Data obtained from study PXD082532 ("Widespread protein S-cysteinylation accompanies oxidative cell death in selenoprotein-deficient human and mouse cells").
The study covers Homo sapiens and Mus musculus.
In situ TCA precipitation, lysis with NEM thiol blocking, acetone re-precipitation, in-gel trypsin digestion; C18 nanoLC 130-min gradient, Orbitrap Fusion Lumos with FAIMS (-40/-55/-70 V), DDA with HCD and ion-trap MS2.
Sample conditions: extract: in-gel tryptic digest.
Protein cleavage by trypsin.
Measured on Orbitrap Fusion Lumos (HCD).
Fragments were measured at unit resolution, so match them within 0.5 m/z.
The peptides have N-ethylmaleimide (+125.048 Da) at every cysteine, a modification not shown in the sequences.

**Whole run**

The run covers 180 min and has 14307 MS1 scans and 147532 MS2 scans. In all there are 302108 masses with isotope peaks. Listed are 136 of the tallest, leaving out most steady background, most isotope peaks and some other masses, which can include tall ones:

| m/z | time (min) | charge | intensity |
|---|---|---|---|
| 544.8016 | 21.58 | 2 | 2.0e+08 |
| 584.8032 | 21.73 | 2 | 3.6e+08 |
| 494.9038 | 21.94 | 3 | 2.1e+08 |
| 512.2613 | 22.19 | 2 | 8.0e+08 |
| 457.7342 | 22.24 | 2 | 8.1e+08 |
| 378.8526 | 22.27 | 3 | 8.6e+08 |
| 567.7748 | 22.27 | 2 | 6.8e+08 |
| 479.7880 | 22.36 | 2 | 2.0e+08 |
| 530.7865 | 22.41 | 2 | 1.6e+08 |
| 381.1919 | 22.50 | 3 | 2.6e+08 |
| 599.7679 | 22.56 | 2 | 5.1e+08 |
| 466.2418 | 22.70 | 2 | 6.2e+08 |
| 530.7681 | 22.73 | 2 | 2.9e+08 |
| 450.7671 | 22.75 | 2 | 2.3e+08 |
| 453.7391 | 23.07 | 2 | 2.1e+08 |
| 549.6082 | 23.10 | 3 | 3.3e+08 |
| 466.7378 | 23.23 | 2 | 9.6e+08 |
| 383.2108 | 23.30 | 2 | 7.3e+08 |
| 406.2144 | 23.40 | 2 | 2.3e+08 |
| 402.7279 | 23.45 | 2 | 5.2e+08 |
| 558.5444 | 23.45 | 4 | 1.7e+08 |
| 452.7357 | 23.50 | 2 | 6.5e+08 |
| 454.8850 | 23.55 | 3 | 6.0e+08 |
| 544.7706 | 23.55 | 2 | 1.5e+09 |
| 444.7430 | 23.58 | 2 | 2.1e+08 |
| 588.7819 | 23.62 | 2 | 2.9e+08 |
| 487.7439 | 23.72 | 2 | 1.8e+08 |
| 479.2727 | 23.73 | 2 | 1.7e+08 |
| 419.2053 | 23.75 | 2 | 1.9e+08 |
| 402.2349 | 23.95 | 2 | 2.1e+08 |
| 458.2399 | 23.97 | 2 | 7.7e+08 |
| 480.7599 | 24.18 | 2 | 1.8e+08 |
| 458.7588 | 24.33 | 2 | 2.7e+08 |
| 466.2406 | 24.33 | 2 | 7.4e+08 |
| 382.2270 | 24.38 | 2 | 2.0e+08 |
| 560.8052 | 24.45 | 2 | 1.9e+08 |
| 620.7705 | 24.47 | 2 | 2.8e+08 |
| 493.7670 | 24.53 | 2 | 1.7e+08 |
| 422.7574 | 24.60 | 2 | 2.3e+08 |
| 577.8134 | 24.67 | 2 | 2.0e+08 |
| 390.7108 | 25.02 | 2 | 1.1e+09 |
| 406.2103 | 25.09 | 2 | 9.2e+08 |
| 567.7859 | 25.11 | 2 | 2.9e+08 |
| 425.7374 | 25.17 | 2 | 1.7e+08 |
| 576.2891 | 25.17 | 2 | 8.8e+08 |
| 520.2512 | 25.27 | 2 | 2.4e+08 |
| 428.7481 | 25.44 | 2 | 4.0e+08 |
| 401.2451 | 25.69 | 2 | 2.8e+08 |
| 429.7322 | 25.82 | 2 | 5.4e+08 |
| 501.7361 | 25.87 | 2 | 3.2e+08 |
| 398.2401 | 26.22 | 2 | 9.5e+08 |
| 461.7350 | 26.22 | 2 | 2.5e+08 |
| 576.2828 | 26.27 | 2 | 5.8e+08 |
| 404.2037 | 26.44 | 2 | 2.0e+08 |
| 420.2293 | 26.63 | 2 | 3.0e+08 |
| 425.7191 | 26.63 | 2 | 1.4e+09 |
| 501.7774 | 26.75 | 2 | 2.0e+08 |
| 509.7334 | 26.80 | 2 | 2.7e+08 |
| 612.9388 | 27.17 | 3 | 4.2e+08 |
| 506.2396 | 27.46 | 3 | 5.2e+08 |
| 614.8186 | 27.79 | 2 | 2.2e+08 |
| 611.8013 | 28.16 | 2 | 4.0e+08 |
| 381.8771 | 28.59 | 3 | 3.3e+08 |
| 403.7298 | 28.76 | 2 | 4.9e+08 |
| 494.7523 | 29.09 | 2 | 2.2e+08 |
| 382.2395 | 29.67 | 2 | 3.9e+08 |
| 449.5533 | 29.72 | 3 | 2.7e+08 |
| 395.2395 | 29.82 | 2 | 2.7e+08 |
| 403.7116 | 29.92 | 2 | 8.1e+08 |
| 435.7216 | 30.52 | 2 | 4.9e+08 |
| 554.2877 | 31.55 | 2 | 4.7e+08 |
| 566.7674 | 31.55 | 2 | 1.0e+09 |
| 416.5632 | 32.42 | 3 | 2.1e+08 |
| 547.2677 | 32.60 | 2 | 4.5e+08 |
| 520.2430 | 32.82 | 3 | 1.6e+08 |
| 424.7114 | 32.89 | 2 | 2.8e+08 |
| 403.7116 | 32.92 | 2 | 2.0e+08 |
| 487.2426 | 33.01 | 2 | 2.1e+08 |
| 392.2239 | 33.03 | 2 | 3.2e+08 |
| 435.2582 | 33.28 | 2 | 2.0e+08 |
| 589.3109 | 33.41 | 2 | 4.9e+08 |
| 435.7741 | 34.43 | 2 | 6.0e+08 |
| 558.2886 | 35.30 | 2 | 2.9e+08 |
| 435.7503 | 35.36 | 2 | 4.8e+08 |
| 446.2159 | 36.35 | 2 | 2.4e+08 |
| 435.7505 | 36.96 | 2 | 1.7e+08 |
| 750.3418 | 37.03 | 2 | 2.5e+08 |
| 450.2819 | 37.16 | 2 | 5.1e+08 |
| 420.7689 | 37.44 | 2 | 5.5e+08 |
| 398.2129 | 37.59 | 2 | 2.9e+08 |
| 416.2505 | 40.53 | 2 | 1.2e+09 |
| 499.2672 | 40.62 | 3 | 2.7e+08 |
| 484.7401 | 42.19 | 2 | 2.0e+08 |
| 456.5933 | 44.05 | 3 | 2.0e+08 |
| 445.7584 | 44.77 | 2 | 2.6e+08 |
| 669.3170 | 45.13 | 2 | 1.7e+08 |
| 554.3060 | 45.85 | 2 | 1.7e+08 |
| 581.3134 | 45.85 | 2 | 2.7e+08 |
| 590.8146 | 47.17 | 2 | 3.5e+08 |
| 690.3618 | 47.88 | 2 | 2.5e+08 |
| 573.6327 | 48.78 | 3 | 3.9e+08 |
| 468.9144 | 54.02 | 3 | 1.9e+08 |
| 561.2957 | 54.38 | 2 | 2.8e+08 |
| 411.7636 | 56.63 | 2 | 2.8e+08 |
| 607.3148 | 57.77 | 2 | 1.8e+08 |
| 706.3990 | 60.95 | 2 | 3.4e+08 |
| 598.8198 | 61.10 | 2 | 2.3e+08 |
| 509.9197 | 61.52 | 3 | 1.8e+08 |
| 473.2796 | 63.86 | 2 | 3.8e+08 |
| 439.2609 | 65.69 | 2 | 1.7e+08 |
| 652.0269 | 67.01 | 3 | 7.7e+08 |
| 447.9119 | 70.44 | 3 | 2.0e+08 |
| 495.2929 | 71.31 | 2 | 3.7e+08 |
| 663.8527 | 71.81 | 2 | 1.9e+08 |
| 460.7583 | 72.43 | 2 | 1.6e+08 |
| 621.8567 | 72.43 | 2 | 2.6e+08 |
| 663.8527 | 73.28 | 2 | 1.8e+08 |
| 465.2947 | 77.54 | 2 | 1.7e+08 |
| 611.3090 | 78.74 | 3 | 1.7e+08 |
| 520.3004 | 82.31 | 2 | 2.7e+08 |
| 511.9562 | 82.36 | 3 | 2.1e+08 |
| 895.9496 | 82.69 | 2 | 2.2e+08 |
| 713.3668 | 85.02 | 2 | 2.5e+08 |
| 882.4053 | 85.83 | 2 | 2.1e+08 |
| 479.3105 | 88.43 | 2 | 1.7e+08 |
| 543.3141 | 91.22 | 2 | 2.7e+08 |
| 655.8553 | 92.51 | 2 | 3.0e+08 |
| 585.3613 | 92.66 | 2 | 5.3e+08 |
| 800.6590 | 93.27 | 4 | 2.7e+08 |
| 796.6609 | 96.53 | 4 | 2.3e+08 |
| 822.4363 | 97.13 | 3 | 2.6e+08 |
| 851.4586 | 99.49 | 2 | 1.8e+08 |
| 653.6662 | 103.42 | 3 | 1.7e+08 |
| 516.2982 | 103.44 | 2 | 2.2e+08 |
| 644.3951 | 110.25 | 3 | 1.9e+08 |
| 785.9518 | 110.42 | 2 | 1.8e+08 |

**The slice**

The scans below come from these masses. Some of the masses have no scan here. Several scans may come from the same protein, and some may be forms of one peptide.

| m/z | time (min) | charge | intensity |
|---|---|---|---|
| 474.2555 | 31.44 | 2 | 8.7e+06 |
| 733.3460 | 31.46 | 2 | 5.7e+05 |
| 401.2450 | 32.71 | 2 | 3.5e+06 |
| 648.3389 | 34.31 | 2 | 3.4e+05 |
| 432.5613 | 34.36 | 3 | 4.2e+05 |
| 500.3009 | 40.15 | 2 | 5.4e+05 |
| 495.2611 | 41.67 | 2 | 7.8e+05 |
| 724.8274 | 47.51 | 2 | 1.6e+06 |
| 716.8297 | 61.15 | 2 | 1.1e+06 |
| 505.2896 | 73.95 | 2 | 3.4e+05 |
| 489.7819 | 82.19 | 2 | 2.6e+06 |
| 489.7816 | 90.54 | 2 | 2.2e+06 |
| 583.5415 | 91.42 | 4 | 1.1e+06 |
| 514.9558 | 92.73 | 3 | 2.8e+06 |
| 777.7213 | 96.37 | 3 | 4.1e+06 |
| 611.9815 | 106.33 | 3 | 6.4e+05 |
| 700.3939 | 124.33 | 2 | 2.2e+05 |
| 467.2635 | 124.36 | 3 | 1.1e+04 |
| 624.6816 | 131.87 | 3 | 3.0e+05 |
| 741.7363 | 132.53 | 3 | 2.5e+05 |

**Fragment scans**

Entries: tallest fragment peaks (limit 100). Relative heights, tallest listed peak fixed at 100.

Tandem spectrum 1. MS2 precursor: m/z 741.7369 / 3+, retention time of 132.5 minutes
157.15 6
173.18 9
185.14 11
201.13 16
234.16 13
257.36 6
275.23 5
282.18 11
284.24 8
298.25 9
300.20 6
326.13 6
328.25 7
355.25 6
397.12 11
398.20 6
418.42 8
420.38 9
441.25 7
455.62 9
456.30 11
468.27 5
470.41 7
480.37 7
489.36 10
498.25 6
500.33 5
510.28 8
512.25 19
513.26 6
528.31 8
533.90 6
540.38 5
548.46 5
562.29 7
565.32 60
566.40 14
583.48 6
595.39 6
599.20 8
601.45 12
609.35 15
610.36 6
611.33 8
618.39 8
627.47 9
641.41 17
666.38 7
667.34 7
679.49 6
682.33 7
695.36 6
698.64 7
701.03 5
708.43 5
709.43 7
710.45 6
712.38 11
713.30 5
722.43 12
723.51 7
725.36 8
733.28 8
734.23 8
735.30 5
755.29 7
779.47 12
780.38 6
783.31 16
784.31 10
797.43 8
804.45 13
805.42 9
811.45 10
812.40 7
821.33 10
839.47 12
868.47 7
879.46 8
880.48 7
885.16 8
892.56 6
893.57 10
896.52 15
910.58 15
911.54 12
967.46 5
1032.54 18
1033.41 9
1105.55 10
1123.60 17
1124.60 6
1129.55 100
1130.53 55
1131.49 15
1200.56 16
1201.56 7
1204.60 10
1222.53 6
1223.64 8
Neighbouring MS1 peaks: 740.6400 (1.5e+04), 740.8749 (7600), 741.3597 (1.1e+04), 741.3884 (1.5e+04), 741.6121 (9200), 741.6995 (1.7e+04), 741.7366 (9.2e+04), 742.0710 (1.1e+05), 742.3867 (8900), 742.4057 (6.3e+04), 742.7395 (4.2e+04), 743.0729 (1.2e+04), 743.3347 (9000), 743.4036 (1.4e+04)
Peak assignments:
173.18	a2
201.13	b2
234.16	y2
282.18	b3-18
300.20	b3
418.42	y4
489.36	y5
500.33	a5
510.28	b5-18
512.25	b10(2+)
528.31	b5
565.32	y10(2+)
618.39	y6
641.41	b6
722.43	b7-18
723.51	b7-18 iso1
804.45	y8
839.47	b8 or y16-18(2+)
892.56	b9-18
910.58	b9
1032.54	y9
1033.41	y9 iso1
1129.55	y10
1130.53	y10 iso1
1200.56	y11
1201.56	y11 iso1
Suggested sequence: LSVLDLVVALAPCADEAAISK (prob. 99%)

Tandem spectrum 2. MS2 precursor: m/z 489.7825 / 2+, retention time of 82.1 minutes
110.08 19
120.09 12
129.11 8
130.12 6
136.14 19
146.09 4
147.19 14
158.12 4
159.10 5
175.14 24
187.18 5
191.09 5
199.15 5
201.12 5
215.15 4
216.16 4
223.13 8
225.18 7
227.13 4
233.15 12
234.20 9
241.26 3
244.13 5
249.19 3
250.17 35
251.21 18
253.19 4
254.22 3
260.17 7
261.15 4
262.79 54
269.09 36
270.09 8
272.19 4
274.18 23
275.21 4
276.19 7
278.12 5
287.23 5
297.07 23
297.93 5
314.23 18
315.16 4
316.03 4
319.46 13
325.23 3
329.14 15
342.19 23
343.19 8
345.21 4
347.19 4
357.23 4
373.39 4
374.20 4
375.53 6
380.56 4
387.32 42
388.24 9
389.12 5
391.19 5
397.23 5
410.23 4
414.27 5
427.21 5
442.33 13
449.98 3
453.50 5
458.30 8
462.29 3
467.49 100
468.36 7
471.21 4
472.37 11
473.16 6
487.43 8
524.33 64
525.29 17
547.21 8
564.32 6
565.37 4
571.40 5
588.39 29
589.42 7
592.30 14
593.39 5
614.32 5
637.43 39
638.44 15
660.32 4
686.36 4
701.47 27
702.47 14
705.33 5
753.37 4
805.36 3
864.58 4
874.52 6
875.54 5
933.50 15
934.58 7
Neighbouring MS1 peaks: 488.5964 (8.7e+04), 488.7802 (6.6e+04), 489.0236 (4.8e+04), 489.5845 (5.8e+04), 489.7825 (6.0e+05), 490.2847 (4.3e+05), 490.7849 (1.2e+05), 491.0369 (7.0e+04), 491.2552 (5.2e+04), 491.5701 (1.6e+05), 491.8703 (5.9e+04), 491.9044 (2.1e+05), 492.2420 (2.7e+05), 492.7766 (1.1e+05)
Peak assignments:
110.08	imm H
158.12	y1-17
175.14	y1
201.12	a1
262.79	y4(2+)
274.18	y2
314.23	a2
319.46	y5(2+)
342.19	b2
387.32	y3
388.24	y3 iso1
427.21	a3
524.33	y4
525.29	y4 iso1
564.32	a4
592.30	b4
593.39	b4 iso1
637.43	y5
638.44	y5 iso1
705.33	b5
Suggested sequence: CLLHIVR (prob. 99%)

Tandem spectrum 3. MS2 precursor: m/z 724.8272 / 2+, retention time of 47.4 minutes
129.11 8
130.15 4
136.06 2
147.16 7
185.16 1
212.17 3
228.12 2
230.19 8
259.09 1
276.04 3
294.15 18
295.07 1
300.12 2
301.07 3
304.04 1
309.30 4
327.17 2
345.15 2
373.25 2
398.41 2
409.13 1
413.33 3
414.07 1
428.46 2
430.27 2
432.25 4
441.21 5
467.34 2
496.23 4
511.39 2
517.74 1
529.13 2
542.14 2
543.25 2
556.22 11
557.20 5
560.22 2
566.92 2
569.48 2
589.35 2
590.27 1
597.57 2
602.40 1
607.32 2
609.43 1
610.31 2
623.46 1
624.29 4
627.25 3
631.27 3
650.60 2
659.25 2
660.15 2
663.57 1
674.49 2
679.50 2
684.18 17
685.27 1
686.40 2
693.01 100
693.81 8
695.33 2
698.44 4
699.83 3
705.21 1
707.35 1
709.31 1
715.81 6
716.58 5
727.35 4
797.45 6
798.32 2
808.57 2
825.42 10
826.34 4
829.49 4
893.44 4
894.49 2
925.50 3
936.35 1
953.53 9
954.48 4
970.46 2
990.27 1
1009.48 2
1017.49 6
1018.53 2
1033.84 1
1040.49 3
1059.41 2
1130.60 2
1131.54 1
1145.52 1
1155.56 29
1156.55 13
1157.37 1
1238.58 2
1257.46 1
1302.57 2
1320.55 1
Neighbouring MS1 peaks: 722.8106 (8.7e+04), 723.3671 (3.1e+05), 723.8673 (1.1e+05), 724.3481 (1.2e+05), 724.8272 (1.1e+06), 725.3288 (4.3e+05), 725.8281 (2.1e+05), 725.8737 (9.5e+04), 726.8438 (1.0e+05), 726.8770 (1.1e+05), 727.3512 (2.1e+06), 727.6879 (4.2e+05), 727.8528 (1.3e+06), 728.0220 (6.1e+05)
Peak assignments:
129.11	a1 or y1-18
147.16	y1
294.15	y2
441.21	b3
496.23	y4
556.22	b4
557.20	b4 iso1
607.32	y5-17
624.29	y5
627.25	b5
698.44	a6
715.81	prec-18(2+)
797.45	a7
825.42	b7
826.34	b7 iso1
893.44	y8
894.49	y8 iso1
925.50	a8
953.53	b8
954.48	b8 iso1
1040.49	b9
1155.56	b10
1156.55	b10 iso1
Suggested sequence: RFDDAVVQSDM[Oxidation]K and a sodium ion in place of a proton (+21.982 Da), position not fixed by the fragments (prob. 90%)

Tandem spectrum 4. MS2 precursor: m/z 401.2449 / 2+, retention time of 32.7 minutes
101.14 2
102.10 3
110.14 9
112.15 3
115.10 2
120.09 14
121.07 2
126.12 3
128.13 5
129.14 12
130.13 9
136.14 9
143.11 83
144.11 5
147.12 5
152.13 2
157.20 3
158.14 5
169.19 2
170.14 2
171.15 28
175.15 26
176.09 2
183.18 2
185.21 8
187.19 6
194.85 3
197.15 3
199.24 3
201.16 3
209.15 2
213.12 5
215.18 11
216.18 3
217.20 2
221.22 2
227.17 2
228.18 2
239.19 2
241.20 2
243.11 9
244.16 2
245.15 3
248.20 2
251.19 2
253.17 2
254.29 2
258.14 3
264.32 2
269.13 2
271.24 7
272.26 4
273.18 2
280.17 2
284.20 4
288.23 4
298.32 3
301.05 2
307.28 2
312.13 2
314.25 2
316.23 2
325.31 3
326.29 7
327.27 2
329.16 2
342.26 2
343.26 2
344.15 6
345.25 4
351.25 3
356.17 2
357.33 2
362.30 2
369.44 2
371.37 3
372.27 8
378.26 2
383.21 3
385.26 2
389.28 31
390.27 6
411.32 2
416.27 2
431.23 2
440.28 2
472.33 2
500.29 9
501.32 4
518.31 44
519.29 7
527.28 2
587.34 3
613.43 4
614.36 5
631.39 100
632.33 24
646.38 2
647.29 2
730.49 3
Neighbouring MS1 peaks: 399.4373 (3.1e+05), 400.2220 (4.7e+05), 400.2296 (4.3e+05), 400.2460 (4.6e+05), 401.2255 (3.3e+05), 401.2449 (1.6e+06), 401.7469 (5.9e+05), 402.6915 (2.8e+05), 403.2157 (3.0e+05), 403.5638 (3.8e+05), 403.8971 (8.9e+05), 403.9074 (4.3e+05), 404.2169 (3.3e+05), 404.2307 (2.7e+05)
Peak assignments:
143.11	a2
158.14	y1-17
171.15	b2
175.15	y1
271.24	y2-17
284.20	b3
288.23	y2
372.27	y3-17
389.28	y3
390.27	y3 iso1
500.29	y4-18
518.31	y4
519.29	y4 iso1
613.43	y5-18
614.36	y5-17
631.39	y5
632.33	y5 iso1
730.49	y6
Suggested sequence: AVLETIR (prob. 99%)

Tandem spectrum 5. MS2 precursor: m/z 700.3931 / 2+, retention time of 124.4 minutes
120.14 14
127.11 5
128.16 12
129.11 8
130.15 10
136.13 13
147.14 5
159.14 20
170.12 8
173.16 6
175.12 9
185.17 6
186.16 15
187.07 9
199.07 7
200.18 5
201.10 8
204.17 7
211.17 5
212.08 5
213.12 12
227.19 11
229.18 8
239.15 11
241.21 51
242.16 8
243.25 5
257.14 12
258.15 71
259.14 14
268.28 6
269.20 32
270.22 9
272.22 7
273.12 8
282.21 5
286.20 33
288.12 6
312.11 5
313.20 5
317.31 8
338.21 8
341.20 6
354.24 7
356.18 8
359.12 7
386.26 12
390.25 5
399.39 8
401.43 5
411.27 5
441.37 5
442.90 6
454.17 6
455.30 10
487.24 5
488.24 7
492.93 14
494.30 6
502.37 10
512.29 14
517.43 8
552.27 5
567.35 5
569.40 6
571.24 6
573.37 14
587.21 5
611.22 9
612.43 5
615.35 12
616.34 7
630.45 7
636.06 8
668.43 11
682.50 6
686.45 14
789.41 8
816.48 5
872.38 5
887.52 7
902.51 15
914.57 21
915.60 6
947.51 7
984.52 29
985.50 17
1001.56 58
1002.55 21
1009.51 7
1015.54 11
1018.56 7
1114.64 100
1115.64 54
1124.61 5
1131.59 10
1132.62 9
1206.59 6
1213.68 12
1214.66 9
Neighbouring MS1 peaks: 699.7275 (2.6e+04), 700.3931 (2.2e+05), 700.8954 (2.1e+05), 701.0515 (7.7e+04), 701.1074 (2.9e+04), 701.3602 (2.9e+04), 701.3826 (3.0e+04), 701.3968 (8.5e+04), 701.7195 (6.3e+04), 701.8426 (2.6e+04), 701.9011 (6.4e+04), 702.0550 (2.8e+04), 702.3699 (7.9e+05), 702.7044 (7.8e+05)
Peak assignments:
175.12	y1
258.15	a2
268.28	b2-18
286.20	b2
288.12	y2
399.39	b3
401.43	y3
502.37	y4
573.37	y5
668.43	y6-18
686.45	y6
914.57	y7
915.60	y7 iso1
984.52	y8-17
985.50	y8-17 iso1
1001.56	y8
1002.55	y8 iso1
1114.64	y9
1115.64	y9 iso1
1213.68	y10
1214.66	y10 iso1
Suggested sequence: WVLSCLATLLR (prob. 99%)

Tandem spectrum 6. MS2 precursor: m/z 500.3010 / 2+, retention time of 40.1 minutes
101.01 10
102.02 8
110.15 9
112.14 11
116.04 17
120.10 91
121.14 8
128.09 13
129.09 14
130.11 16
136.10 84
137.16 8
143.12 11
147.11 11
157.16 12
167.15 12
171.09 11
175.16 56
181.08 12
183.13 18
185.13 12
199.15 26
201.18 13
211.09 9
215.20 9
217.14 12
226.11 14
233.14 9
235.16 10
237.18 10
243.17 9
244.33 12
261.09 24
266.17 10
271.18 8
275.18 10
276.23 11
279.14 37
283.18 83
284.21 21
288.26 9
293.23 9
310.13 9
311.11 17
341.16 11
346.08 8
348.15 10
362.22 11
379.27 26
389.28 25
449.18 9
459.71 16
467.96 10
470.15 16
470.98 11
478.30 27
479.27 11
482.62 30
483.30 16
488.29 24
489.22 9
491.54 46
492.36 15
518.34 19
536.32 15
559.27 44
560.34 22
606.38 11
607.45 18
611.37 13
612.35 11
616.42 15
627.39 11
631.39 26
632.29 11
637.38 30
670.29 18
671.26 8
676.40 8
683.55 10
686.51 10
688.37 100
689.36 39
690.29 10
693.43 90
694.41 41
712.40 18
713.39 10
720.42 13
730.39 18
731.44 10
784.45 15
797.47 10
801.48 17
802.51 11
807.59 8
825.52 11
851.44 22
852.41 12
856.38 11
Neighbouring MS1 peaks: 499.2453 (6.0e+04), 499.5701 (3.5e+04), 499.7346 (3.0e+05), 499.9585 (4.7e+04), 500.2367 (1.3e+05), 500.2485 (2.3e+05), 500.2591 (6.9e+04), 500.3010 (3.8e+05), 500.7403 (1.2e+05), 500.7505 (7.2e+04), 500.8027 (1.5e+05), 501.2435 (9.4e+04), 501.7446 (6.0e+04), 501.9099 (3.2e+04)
Compared with scan 4, this peptide measures about 198.11 Da heavier. The peaks in common include scan 4's y1, y2, y3, y4, y5 and y6.
Peak assignments:
157.16	y1-18
171.09	a1
175.16	y1
199.15	b1
271.18	y2-17
288.26	y2
389.28	y3
491.54	prec-18(2+)
518.34	y4
611.37	b5
631.39	y5
632.29	y5 iso1
712.40	b6
713.39	b6 iso1
730.39	y6
731.44	y6 iso1
801.48	y7
802.51	y7 iso1
825.52	b7
Suggested sequence: [Acetyl]-RAVLETIR (prob. 85%)

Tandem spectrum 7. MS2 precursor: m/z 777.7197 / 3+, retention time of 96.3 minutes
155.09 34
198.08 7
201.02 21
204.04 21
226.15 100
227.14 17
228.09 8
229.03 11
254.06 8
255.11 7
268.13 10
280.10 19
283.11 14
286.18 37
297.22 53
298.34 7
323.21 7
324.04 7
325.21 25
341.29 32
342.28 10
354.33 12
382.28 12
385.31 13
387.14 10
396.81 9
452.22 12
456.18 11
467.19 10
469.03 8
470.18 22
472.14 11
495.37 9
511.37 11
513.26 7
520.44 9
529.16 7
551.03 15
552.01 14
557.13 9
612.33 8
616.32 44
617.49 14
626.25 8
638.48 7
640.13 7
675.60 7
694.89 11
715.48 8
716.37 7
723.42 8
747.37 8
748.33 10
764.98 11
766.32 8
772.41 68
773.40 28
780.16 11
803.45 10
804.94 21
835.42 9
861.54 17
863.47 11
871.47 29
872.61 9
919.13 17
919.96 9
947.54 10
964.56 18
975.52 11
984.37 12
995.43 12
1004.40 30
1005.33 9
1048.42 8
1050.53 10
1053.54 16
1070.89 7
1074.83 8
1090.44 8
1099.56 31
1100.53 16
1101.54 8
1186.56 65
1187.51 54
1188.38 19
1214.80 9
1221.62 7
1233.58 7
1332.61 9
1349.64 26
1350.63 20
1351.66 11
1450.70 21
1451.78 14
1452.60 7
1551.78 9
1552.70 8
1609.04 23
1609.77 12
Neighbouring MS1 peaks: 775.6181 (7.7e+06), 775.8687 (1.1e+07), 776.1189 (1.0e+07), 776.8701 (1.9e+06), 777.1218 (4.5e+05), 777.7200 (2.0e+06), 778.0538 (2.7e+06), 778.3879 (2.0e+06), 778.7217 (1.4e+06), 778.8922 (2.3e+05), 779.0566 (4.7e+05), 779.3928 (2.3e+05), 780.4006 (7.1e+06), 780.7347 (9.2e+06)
Peak assignments:
155.09	b2
198.08	a3
204.04	y2
226.15	b3
297.22	a4
323.21	y3-18
325.21	b4
341.29	y3
382.28	b5
452.22	y4-17
495.37	b6
616.32	y5
617.49	y5 iso1
675.60	y11(2+)
715.48	y6
723.42	b8
772.41	y7
773.40	y7 iso1
804.94	y14(2+)
861.54	y15(2+)
863.47	b10-18
871.47	y8
872.61	y8 iso1
919.13	y16(2+)
964.56	b11-18
975.52	y17(2+)
1053.54	y19(2+)
1099.56	y9
1100.53	y9 iso1
1186.56	y10
1187.51	y10 iso1
1332.61	y11-17
1349.64	y11
1350.63	y11 iso1
1450.70	y12
1451.78	y12 iso1
1551.78	y13
1552.70	y13 iso1
Suggested sequence: GPAVGIDLGTTYSCVGVFQHGK (prob. 99%)

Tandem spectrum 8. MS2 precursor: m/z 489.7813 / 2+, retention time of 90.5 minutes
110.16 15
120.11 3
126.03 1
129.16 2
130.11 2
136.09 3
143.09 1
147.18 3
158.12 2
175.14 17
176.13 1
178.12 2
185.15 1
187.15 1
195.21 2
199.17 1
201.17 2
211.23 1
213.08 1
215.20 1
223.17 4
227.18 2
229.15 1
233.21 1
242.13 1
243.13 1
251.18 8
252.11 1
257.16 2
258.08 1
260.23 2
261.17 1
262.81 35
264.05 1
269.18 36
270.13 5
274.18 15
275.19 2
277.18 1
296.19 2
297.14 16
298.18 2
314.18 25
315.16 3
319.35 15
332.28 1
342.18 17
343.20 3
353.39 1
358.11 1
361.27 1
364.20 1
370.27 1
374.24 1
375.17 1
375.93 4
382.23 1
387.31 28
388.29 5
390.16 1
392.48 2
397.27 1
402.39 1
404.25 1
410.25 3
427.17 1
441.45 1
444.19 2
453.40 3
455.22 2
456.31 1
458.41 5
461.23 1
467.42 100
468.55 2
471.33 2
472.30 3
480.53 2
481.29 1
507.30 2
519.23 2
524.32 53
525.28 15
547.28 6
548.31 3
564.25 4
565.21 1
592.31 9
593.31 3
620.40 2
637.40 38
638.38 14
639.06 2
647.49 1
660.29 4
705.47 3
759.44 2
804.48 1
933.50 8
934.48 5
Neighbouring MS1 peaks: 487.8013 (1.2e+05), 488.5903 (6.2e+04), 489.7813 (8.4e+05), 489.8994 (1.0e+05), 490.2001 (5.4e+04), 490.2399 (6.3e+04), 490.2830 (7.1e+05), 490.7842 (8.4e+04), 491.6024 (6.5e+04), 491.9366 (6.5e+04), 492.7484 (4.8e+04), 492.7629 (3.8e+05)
Same precursor as scan 2, but 8 min later. The peaks in common include that scan's b5, y1, y2, y3, y4, y4(2+), y5 and y5(2+).
Peak assignments:
110.16	imm H
175.14	y1
262.81	y4(2+)
274.18	y2
297.14	b4(2+)
314.18	a2
319.35	y5(2+)
342.18	b2
375.93	y6(2+)
387.31	y3
388.29	y3 iso1
455.22	b3
524.32	y4
525.28	y4 iso1
592.31	b4
593.31	b4 iso1
637.40	y5
638.38	y5 iso1
705.47	b5
Suggested sequence: CLLHIVR (prob. 99%)

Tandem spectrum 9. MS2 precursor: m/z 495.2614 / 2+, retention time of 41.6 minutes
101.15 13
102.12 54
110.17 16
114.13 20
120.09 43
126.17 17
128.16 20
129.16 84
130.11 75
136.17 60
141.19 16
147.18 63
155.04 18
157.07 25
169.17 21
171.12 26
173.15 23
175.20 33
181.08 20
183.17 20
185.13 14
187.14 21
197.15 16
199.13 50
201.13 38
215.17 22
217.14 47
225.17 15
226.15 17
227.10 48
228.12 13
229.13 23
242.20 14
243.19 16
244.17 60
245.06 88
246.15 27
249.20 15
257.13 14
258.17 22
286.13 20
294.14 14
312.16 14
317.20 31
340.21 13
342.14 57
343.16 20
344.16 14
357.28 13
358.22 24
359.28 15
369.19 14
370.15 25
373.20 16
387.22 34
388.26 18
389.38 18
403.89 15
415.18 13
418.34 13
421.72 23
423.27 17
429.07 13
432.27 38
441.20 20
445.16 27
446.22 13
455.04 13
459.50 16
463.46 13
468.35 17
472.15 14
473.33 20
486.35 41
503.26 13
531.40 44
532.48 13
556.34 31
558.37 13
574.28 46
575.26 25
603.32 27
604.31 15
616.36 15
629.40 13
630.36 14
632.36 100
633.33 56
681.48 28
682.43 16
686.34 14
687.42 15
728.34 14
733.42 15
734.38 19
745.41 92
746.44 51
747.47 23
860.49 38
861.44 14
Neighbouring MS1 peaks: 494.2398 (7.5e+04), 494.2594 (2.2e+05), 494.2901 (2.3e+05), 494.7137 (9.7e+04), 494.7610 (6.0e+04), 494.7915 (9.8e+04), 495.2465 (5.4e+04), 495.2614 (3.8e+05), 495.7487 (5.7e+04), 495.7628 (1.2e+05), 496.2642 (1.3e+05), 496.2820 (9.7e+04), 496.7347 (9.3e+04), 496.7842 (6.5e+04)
Peak assignments:
102.12	a1
129.16	y1-18
147.18	y1
217.14	a2
227.10	b2-18
229.13	y2-17
245.06	b2
246.15	y2
317.20	y3
340.21	b3-18
358.22	b3
432.27	y4
441.20	b4-18
486.35	prec-18(2+)
531.40	y5
532.48	y5 iso1
558.37	b5
632.36	y6
745.41	y7
746.44	y7 iso1
860.49	y8
861.44	y8 iso1
Suggested sequence: [Acetyl]-SDLTVDAVK (prob. 80%)

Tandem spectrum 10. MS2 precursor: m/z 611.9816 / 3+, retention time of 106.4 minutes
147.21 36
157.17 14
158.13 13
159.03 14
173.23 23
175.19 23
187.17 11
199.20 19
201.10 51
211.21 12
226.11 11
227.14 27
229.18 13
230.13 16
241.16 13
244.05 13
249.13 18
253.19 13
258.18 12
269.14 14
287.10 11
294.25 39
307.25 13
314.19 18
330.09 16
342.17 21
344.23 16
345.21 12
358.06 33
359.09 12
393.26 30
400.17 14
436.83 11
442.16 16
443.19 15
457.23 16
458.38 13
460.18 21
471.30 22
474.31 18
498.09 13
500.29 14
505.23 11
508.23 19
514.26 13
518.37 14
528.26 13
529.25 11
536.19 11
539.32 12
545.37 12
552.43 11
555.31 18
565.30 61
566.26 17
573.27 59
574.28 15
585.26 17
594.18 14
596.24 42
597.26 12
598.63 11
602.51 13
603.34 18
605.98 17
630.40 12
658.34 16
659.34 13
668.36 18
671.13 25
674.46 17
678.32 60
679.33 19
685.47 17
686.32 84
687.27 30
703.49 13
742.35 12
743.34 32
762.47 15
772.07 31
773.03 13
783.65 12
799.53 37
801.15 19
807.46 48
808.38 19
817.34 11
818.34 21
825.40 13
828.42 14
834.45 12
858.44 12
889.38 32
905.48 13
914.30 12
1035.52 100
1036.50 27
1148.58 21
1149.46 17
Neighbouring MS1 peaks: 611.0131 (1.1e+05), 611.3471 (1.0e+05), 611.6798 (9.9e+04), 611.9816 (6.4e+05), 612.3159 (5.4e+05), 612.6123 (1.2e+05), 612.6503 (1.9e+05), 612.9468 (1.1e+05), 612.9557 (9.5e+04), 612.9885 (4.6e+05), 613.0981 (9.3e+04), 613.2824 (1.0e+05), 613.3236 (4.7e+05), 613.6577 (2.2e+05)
Peak assignments:
147.21	y1
173.23	b3(2+)
230.13	b2
294.25	y2
393.26	y3
400.17	b7(2+)
442.16	b4-18
460.18	b4
508.23	y4
514.26	b8(2+)
518.37	y8(2+)
555.31	b5-18
565.30	y5
566.26	y5 iso1
573.27	b5
574.28	b5 iso1
658.34	a6
668.36	b6-18
678.32	y6
679.33	y6 iso1
686.32	b6
687.27	b6 iso1
799.53	b7
807.46	y7
808.38	y7 iso1
1035.52	y8
1036.50	y8 iso1
1148.58	y9
1149.46	y9 iso1
Suggested sequence: TKDDIIICEIGDVFK (prob. 99%)

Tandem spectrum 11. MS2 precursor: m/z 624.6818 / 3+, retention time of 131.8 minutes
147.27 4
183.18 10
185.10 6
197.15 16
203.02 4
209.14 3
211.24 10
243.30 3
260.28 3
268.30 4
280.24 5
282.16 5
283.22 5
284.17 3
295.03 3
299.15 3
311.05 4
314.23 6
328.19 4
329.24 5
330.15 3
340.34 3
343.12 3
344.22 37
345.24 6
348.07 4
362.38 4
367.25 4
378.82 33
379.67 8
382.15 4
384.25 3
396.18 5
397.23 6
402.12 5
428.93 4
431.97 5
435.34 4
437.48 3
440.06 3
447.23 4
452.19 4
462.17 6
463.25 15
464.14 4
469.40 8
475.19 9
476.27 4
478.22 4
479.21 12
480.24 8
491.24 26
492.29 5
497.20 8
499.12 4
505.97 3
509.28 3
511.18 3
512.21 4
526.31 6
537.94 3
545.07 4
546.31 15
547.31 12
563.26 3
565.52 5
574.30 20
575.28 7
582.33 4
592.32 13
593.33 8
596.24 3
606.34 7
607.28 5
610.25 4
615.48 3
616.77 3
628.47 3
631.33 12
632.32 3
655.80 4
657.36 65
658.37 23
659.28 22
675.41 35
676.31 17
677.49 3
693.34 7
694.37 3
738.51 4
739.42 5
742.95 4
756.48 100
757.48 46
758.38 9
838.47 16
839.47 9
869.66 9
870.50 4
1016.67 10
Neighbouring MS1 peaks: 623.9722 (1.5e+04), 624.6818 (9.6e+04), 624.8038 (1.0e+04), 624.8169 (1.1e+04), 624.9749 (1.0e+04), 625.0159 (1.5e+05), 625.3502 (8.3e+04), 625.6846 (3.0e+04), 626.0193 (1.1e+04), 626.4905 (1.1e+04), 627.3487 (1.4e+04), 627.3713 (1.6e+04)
Peak assignments:
197.15	b2
260.28	y2
344.22	b3
378.82	y7(2+)
463.25	a4
475.19	y4
476.27	y4 iso1
491.24	b4
492.29	b4 iso1
546.31	y5
574.30	b5-18
575.28	b5-18 iso1
592.32	b5
675.41	b6-18
676.31	b6-18 iso1
693.34	b6
694.37	b6 iso1
738.51	y7-18
756.48	y7
757.48	y7 iso1
838.47	y14(2+) or b7-18
869.66	y8
870.50	y8 iso1
1016.67	y9
Suggested sequence: [Delta:H(2)C(2)]-LGFFTTYFLPLANTLK (prob. 90%)

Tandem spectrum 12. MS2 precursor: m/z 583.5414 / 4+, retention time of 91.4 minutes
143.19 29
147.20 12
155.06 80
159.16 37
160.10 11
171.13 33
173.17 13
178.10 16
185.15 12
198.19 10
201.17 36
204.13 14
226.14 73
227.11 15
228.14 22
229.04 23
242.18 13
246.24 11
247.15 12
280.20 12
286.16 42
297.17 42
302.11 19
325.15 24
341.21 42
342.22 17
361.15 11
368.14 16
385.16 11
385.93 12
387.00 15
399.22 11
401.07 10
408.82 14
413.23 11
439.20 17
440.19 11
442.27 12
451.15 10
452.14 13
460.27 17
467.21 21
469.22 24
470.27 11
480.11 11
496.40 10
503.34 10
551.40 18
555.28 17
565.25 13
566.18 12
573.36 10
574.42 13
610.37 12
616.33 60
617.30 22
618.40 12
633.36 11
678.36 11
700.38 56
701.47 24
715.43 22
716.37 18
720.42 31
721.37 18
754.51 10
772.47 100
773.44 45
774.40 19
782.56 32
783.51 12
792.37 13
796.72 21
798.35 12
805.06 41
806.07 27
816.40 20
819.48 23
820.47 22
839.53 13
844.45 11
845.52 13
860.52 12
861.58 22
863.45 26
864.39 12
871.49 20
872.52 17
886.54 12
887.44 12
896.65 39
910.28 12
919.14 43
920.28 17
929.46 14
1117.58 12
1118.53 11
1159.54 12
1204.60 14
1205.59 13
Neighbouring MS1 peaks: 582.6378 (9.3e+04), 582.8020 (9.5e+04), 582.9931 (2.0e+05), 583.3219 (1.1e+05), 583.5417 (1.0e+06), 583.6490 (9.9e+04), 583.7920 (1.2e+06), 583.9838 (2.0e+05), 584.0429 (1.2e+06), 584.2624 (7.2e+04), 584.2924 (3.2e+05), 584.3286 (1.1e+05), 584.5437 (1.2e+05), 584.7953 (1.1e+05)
The same neutral mass as scan 7, at another charge, but 5 min earlier. Recurring here: scan 7's y3, y5, y6, y7, y8, y14(2+), y15(2+) and y16(2+).
Peak assignments:
147.20	y1
155.06	b2
171.13	y3(2+)
204.13	y2
226.14	b3
325.15	b4
341.21	y3
469.22	y4
573.36	b12(2+)
610.37	b7
616.33	y5
617.30	y5 iso1
715.43	y6
772.47	y7
773.44	y7 iso1
805.06	y14(2+)
861.58	y15(2+)
863.45	b10-18
864.39	b10-18 iso1
871.49	y8
919.14	y16(2+)
Suggested sequence: GPAVGIDLGTTYSCVGVFQHGK (prob. 99%)

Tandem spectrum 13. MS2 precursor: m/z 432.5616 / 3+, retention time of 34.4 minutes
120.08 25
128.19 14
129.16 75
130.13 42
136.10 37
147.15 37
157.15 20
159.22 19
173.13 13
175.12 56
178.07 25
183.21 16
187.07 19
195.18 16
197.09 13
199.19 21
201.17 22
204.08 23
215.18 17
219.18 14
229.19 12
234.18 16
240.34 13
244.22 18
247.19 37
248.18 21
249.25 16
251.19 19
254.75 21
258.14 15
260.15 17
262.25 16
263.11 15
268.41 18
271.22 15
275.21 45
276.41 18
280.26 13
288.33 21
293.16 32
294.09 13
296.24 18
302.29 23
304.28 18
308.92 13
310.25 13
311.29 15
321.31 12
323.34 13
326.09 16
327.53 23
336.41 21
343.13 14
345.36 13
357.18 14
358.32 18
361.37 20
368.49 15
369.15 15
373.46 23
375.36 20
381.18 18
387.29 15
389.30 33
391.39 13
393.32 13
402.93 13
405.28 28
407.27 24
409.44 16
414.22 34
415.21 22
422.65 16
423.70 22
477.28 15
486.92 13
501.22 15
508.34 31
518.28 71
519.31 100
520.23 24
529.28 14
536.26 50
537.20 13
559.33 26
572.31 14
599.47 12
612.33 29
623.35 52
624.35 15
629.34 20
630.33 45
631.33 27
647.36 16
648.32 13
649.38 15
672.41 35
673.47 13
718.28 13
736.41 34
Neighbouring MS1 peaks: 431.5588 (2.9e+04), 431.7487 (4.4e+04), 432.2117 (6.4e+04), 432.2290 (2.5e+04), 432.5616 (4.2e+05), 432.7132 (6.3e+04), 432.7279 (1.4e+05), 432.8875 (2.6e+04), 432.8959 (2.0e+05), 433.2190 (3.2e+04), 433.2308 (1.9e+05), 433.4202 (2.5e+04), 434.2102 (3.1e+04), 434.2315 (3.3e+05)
Peak assignments:
147.15	b2(2+)
175.12	y1
288.33	y2
293.16	b2
375.36	y3
389.30	b6(2+)
407.27	b3
518.28	b4-18
519.31	y5
520.23	y5 iso1
536.26	b4
537.20	b4 iso1
647.36	y6
649.38	b5
Suggested sequence: [Acetyl]-LHNELQSGSLR (prob. 85%)

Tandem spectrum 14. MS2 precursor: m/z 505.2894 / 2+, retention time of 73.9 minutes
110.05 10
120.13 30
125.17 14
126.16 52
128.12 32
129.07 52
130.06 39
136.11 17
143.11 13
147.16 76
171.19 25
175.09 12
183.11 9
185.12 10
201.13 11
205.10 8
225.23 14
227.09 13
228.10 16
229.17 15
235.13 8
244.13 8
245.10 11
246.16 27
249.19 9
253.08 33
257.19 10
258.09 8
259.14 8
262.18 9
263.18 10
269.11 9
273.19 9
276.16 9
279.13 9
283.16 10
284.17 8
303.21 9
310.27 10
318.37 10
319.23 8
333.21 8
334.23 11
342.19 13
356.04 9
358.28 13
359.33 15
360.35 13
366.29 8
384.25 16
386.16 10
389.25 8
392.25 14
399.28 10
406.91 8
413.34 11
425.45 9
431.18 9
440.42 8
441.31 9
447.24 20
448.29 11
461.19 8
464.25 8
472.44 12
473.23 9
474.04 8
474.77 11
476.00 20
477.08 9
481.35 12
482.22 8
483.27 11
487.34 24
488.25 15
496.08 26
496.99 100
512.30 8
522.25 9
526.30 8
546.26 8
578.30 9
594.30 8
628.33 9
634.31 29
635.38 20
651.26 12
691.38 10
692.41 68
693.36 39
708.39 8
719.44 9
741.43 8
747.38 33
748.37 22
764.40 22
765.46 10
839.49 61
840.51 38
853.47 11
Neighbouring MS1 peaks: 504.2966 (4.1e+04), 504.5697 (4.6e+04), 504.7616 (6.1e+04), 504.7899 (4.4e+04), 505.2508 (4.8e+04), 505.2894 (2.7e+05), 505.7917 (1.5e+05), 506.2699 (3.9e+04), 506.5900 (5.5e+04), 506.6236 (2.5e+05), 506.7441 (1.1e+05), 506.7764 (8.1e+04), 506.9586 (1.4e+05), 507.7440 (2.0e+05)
Peak assignments:
120.13	imm F
129.07	y1-18
143.11	a1
147.16	y1
171.19	b1
246.16	y2
358.28	b3-17
359.33	y3
522.25	b4
634.31	b5-17
635.38	y5
651.26	b5
692.41	y6
693.36	y6 iso1
747.38	b6-17
764.40	b6
765.46	b6 iso1
839.49	y7
840.51	y7 iso1
Suggested sequence: [Acetyl]-KFGFELVK (prob. 90%)

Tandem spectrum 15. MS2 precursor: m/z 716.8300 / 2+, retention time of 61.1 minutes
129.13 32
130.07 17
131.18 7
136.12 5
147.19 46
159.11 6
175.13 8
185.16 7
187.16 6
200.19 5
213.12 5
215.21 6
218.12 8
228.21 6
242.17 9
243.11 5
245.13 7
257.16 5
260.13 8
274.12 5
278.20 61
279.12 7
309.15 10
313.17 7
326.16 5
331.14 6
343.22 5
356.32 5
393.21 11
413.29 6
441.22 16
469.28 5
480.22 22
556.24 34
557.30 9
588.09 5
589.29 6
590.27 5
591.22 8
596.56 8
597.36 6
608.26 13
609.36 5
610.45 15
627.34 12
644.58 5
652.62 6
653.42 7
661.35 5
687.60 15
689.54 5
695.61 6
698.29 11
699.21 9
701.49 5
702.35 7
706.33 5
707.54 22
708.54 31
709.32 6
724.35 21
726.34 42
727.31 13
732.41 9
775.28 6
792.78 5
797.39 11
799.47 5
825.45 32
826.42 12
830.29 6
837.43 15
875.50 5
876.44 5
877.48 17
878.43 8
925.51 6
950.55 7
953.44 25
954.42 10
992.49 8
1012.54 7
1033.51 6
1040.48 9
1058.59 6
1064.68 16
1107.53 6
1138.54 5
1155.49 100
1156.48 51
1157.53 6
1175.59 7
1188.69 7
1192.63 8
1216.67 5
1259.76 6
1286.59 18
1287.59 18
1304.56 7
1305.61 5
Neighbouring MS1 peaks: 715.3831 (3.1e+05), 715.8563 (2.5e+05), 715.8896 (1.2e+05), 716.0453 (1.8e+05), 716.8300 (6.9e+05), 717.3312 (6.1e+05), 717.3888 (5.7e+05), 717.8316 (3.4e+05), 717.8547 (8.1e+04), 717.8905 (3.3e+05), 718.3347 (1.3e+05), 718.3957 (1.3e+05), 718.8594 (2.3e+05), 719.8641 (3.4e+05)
Peak assignments: no assignments
Suggested sequence: unknown

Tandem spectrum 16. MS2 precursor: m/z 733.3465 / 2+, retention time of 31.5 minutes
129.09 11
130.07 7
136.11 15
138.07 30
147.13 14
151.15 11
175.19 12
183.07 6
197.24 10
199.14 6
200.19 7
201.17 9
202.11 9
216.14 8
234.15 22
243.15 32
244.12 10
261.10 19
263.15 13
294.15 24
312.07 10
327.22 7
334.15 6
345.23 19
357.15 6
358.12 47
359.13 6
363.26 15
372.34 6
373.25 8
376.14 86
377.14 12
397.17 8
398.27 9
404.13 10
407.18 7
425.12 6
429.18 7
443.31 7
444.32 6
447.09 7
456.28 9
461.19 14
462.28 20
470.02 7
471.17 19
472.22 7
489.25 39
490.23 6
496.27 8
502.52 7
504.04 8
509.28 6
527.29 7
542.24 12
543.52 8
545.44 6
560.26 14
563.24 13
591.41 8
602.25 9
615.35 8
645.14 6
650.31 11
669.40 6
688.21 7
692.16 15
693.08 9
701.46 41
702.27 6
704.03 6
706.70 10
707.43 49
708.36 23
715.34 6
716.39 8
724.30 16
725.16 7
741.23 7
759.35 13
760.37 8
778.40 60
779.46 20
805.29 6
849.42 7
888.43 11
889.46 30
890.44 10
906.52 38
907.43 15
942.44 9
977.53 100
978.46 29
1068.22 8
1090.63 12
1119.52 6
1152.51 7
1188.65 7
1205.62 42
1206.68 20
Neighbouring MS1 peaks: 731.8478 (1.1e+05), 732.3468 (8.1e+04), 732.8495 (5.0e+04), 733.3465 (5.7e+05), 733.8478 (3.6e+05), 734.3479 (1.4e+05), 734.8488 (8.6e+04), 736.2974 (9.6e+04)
Peak assignments: no assignments
Suggested sequence: unknown

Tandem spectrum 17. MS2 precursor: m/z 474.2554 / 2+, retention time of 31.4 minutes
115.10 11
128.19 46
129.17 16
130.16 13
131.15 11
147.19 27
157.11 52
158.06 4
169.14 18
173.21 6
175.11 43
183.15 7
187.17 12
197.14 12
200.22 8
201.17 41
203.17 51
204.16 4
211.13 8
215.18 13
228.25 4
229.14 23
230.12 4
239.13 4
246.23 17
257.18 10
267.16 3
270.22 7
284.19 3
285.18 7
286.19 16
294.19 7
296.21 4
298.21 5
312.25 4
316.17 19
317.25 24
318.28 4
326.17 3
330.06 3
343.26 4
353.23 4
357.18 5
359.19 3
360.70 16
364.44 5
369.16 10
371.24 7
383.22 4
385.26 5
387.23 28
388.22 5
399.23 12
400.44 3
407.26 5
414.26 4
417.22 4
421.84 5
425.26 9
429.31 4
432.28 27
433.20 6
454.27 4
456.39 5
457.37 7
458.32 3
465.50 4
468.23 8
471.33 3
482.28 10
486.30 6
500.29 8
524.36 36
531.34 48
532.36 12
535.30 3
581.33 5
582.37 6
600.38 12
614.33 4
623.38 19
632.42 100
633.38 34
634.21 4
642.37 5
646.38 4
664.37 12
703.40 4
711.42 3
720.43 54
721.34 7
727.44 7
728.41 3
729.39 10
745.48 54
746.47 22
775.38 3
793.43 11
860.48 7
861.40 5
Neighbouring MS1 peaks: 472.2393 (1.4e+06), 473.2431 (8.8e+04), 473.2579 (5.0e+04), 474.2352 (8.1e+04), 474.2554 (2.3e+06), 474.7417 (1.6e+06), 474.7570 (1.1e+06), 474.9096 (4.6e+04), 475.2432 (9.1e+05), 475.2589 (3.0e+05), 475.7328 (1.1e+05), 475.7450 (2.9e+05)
Peak assignments:
147.19	y1
175.11	a2
203.17	b2
228.25	y2-18
246.23	y2
298.21	b3-18
316.17	b3
317.25	y3
399.23	b4-18
414.26	y4-18
417.22	b4
432.28	y4
433.20	y4 iso1
531.34	y5
532.36	y5 iso1
632.42	y6
633.38	y6 iso1
727.44	y7-18
745.48	y7
746.47	y7 iso1
860.48	y8
861.40	y8 iso1
Suggested sequence: SDLTVDAVK (prob. 99%)

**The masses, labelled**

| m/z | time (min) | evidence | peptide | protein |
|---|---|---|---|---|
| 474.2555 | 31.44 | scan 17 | SDLTVDAVK | RRP12 |
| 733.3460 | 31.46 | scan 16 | unknown | - |
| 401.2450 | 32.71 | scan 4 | AVLETIR | RRP12 (or a close relative) |
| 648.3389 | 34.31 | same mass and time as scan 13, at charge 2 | [Acetyl]-LHNELQSGSLR | RRP12 |
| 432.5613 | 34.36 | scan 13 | [Acetyl]-LHNELQSGSLR | RRP12 |
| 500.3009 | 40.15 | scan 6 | [Acetyl]-RAVLETIR | RRP12 |
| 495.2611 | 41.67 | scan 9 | [Acetyl]-SDLTVDAVK (uncertain) | RRP12, if the peptide is right |
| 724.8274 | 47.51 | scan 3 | RFDDAVVQSDM[Oxidation]K plus a sodium ion in place of a proton (+21.982 Da), site not determined | HSPA8 |
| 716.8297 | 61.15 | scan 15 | unknown | - |
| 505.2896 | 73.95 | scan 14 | [Acetyl]-KFGFELVK | RRP12 |
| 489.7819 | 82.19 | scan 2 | CLLHIVR | RRP12 |
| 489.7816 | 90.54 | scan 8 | CLLHIVR | RRP12 |
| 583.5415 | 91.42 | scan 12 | GPAVGIDLGTTYSCVGVFQHGK | HSPA8 |
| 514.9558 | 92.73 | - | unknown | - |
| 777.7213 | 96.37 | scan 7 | GPAVGIDLGTTYSCVGVFQHGK | HSPA8 |
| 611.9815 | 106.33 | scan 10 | TKDDIIICEIGDVFK | SAMM50 |
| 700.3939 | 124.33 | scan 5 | WVLSCLATLLR | RRP12 |
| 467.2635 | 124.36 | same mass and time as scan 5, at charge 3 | WVLSCLATLLR | RRP12 |
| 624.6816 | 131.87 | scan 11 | [Delta:H(2)C(2)]-LGFFTTYFLPLANTLK | RRP12 |
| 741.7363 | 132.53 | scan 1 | LSVLDLVVALAPCADEAAISK | RRP12 |

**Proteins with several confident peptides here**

- Scans 1, 2, 4, 5, 6, 8, 11, 13, 14 and 17: 9 peptides of RRP12-like protein (RRP12, Q5JTH9, Homo sapiens). These scans cover residues 49-68, 212-222, 582-597, 711-718, 751-771, 839-845 and 1014-1021 of its 1297 residues. 1 of the peptides could also come from a close relative. Scan 9 may belong here too.
- Scans 3, 7 and 12: 2 peptides of Heat shock cognate 71 kDa protein (HSPA8, P11142, Homo sapiens). These scans cover residues 4-25 and 77-88 of its 646 residues.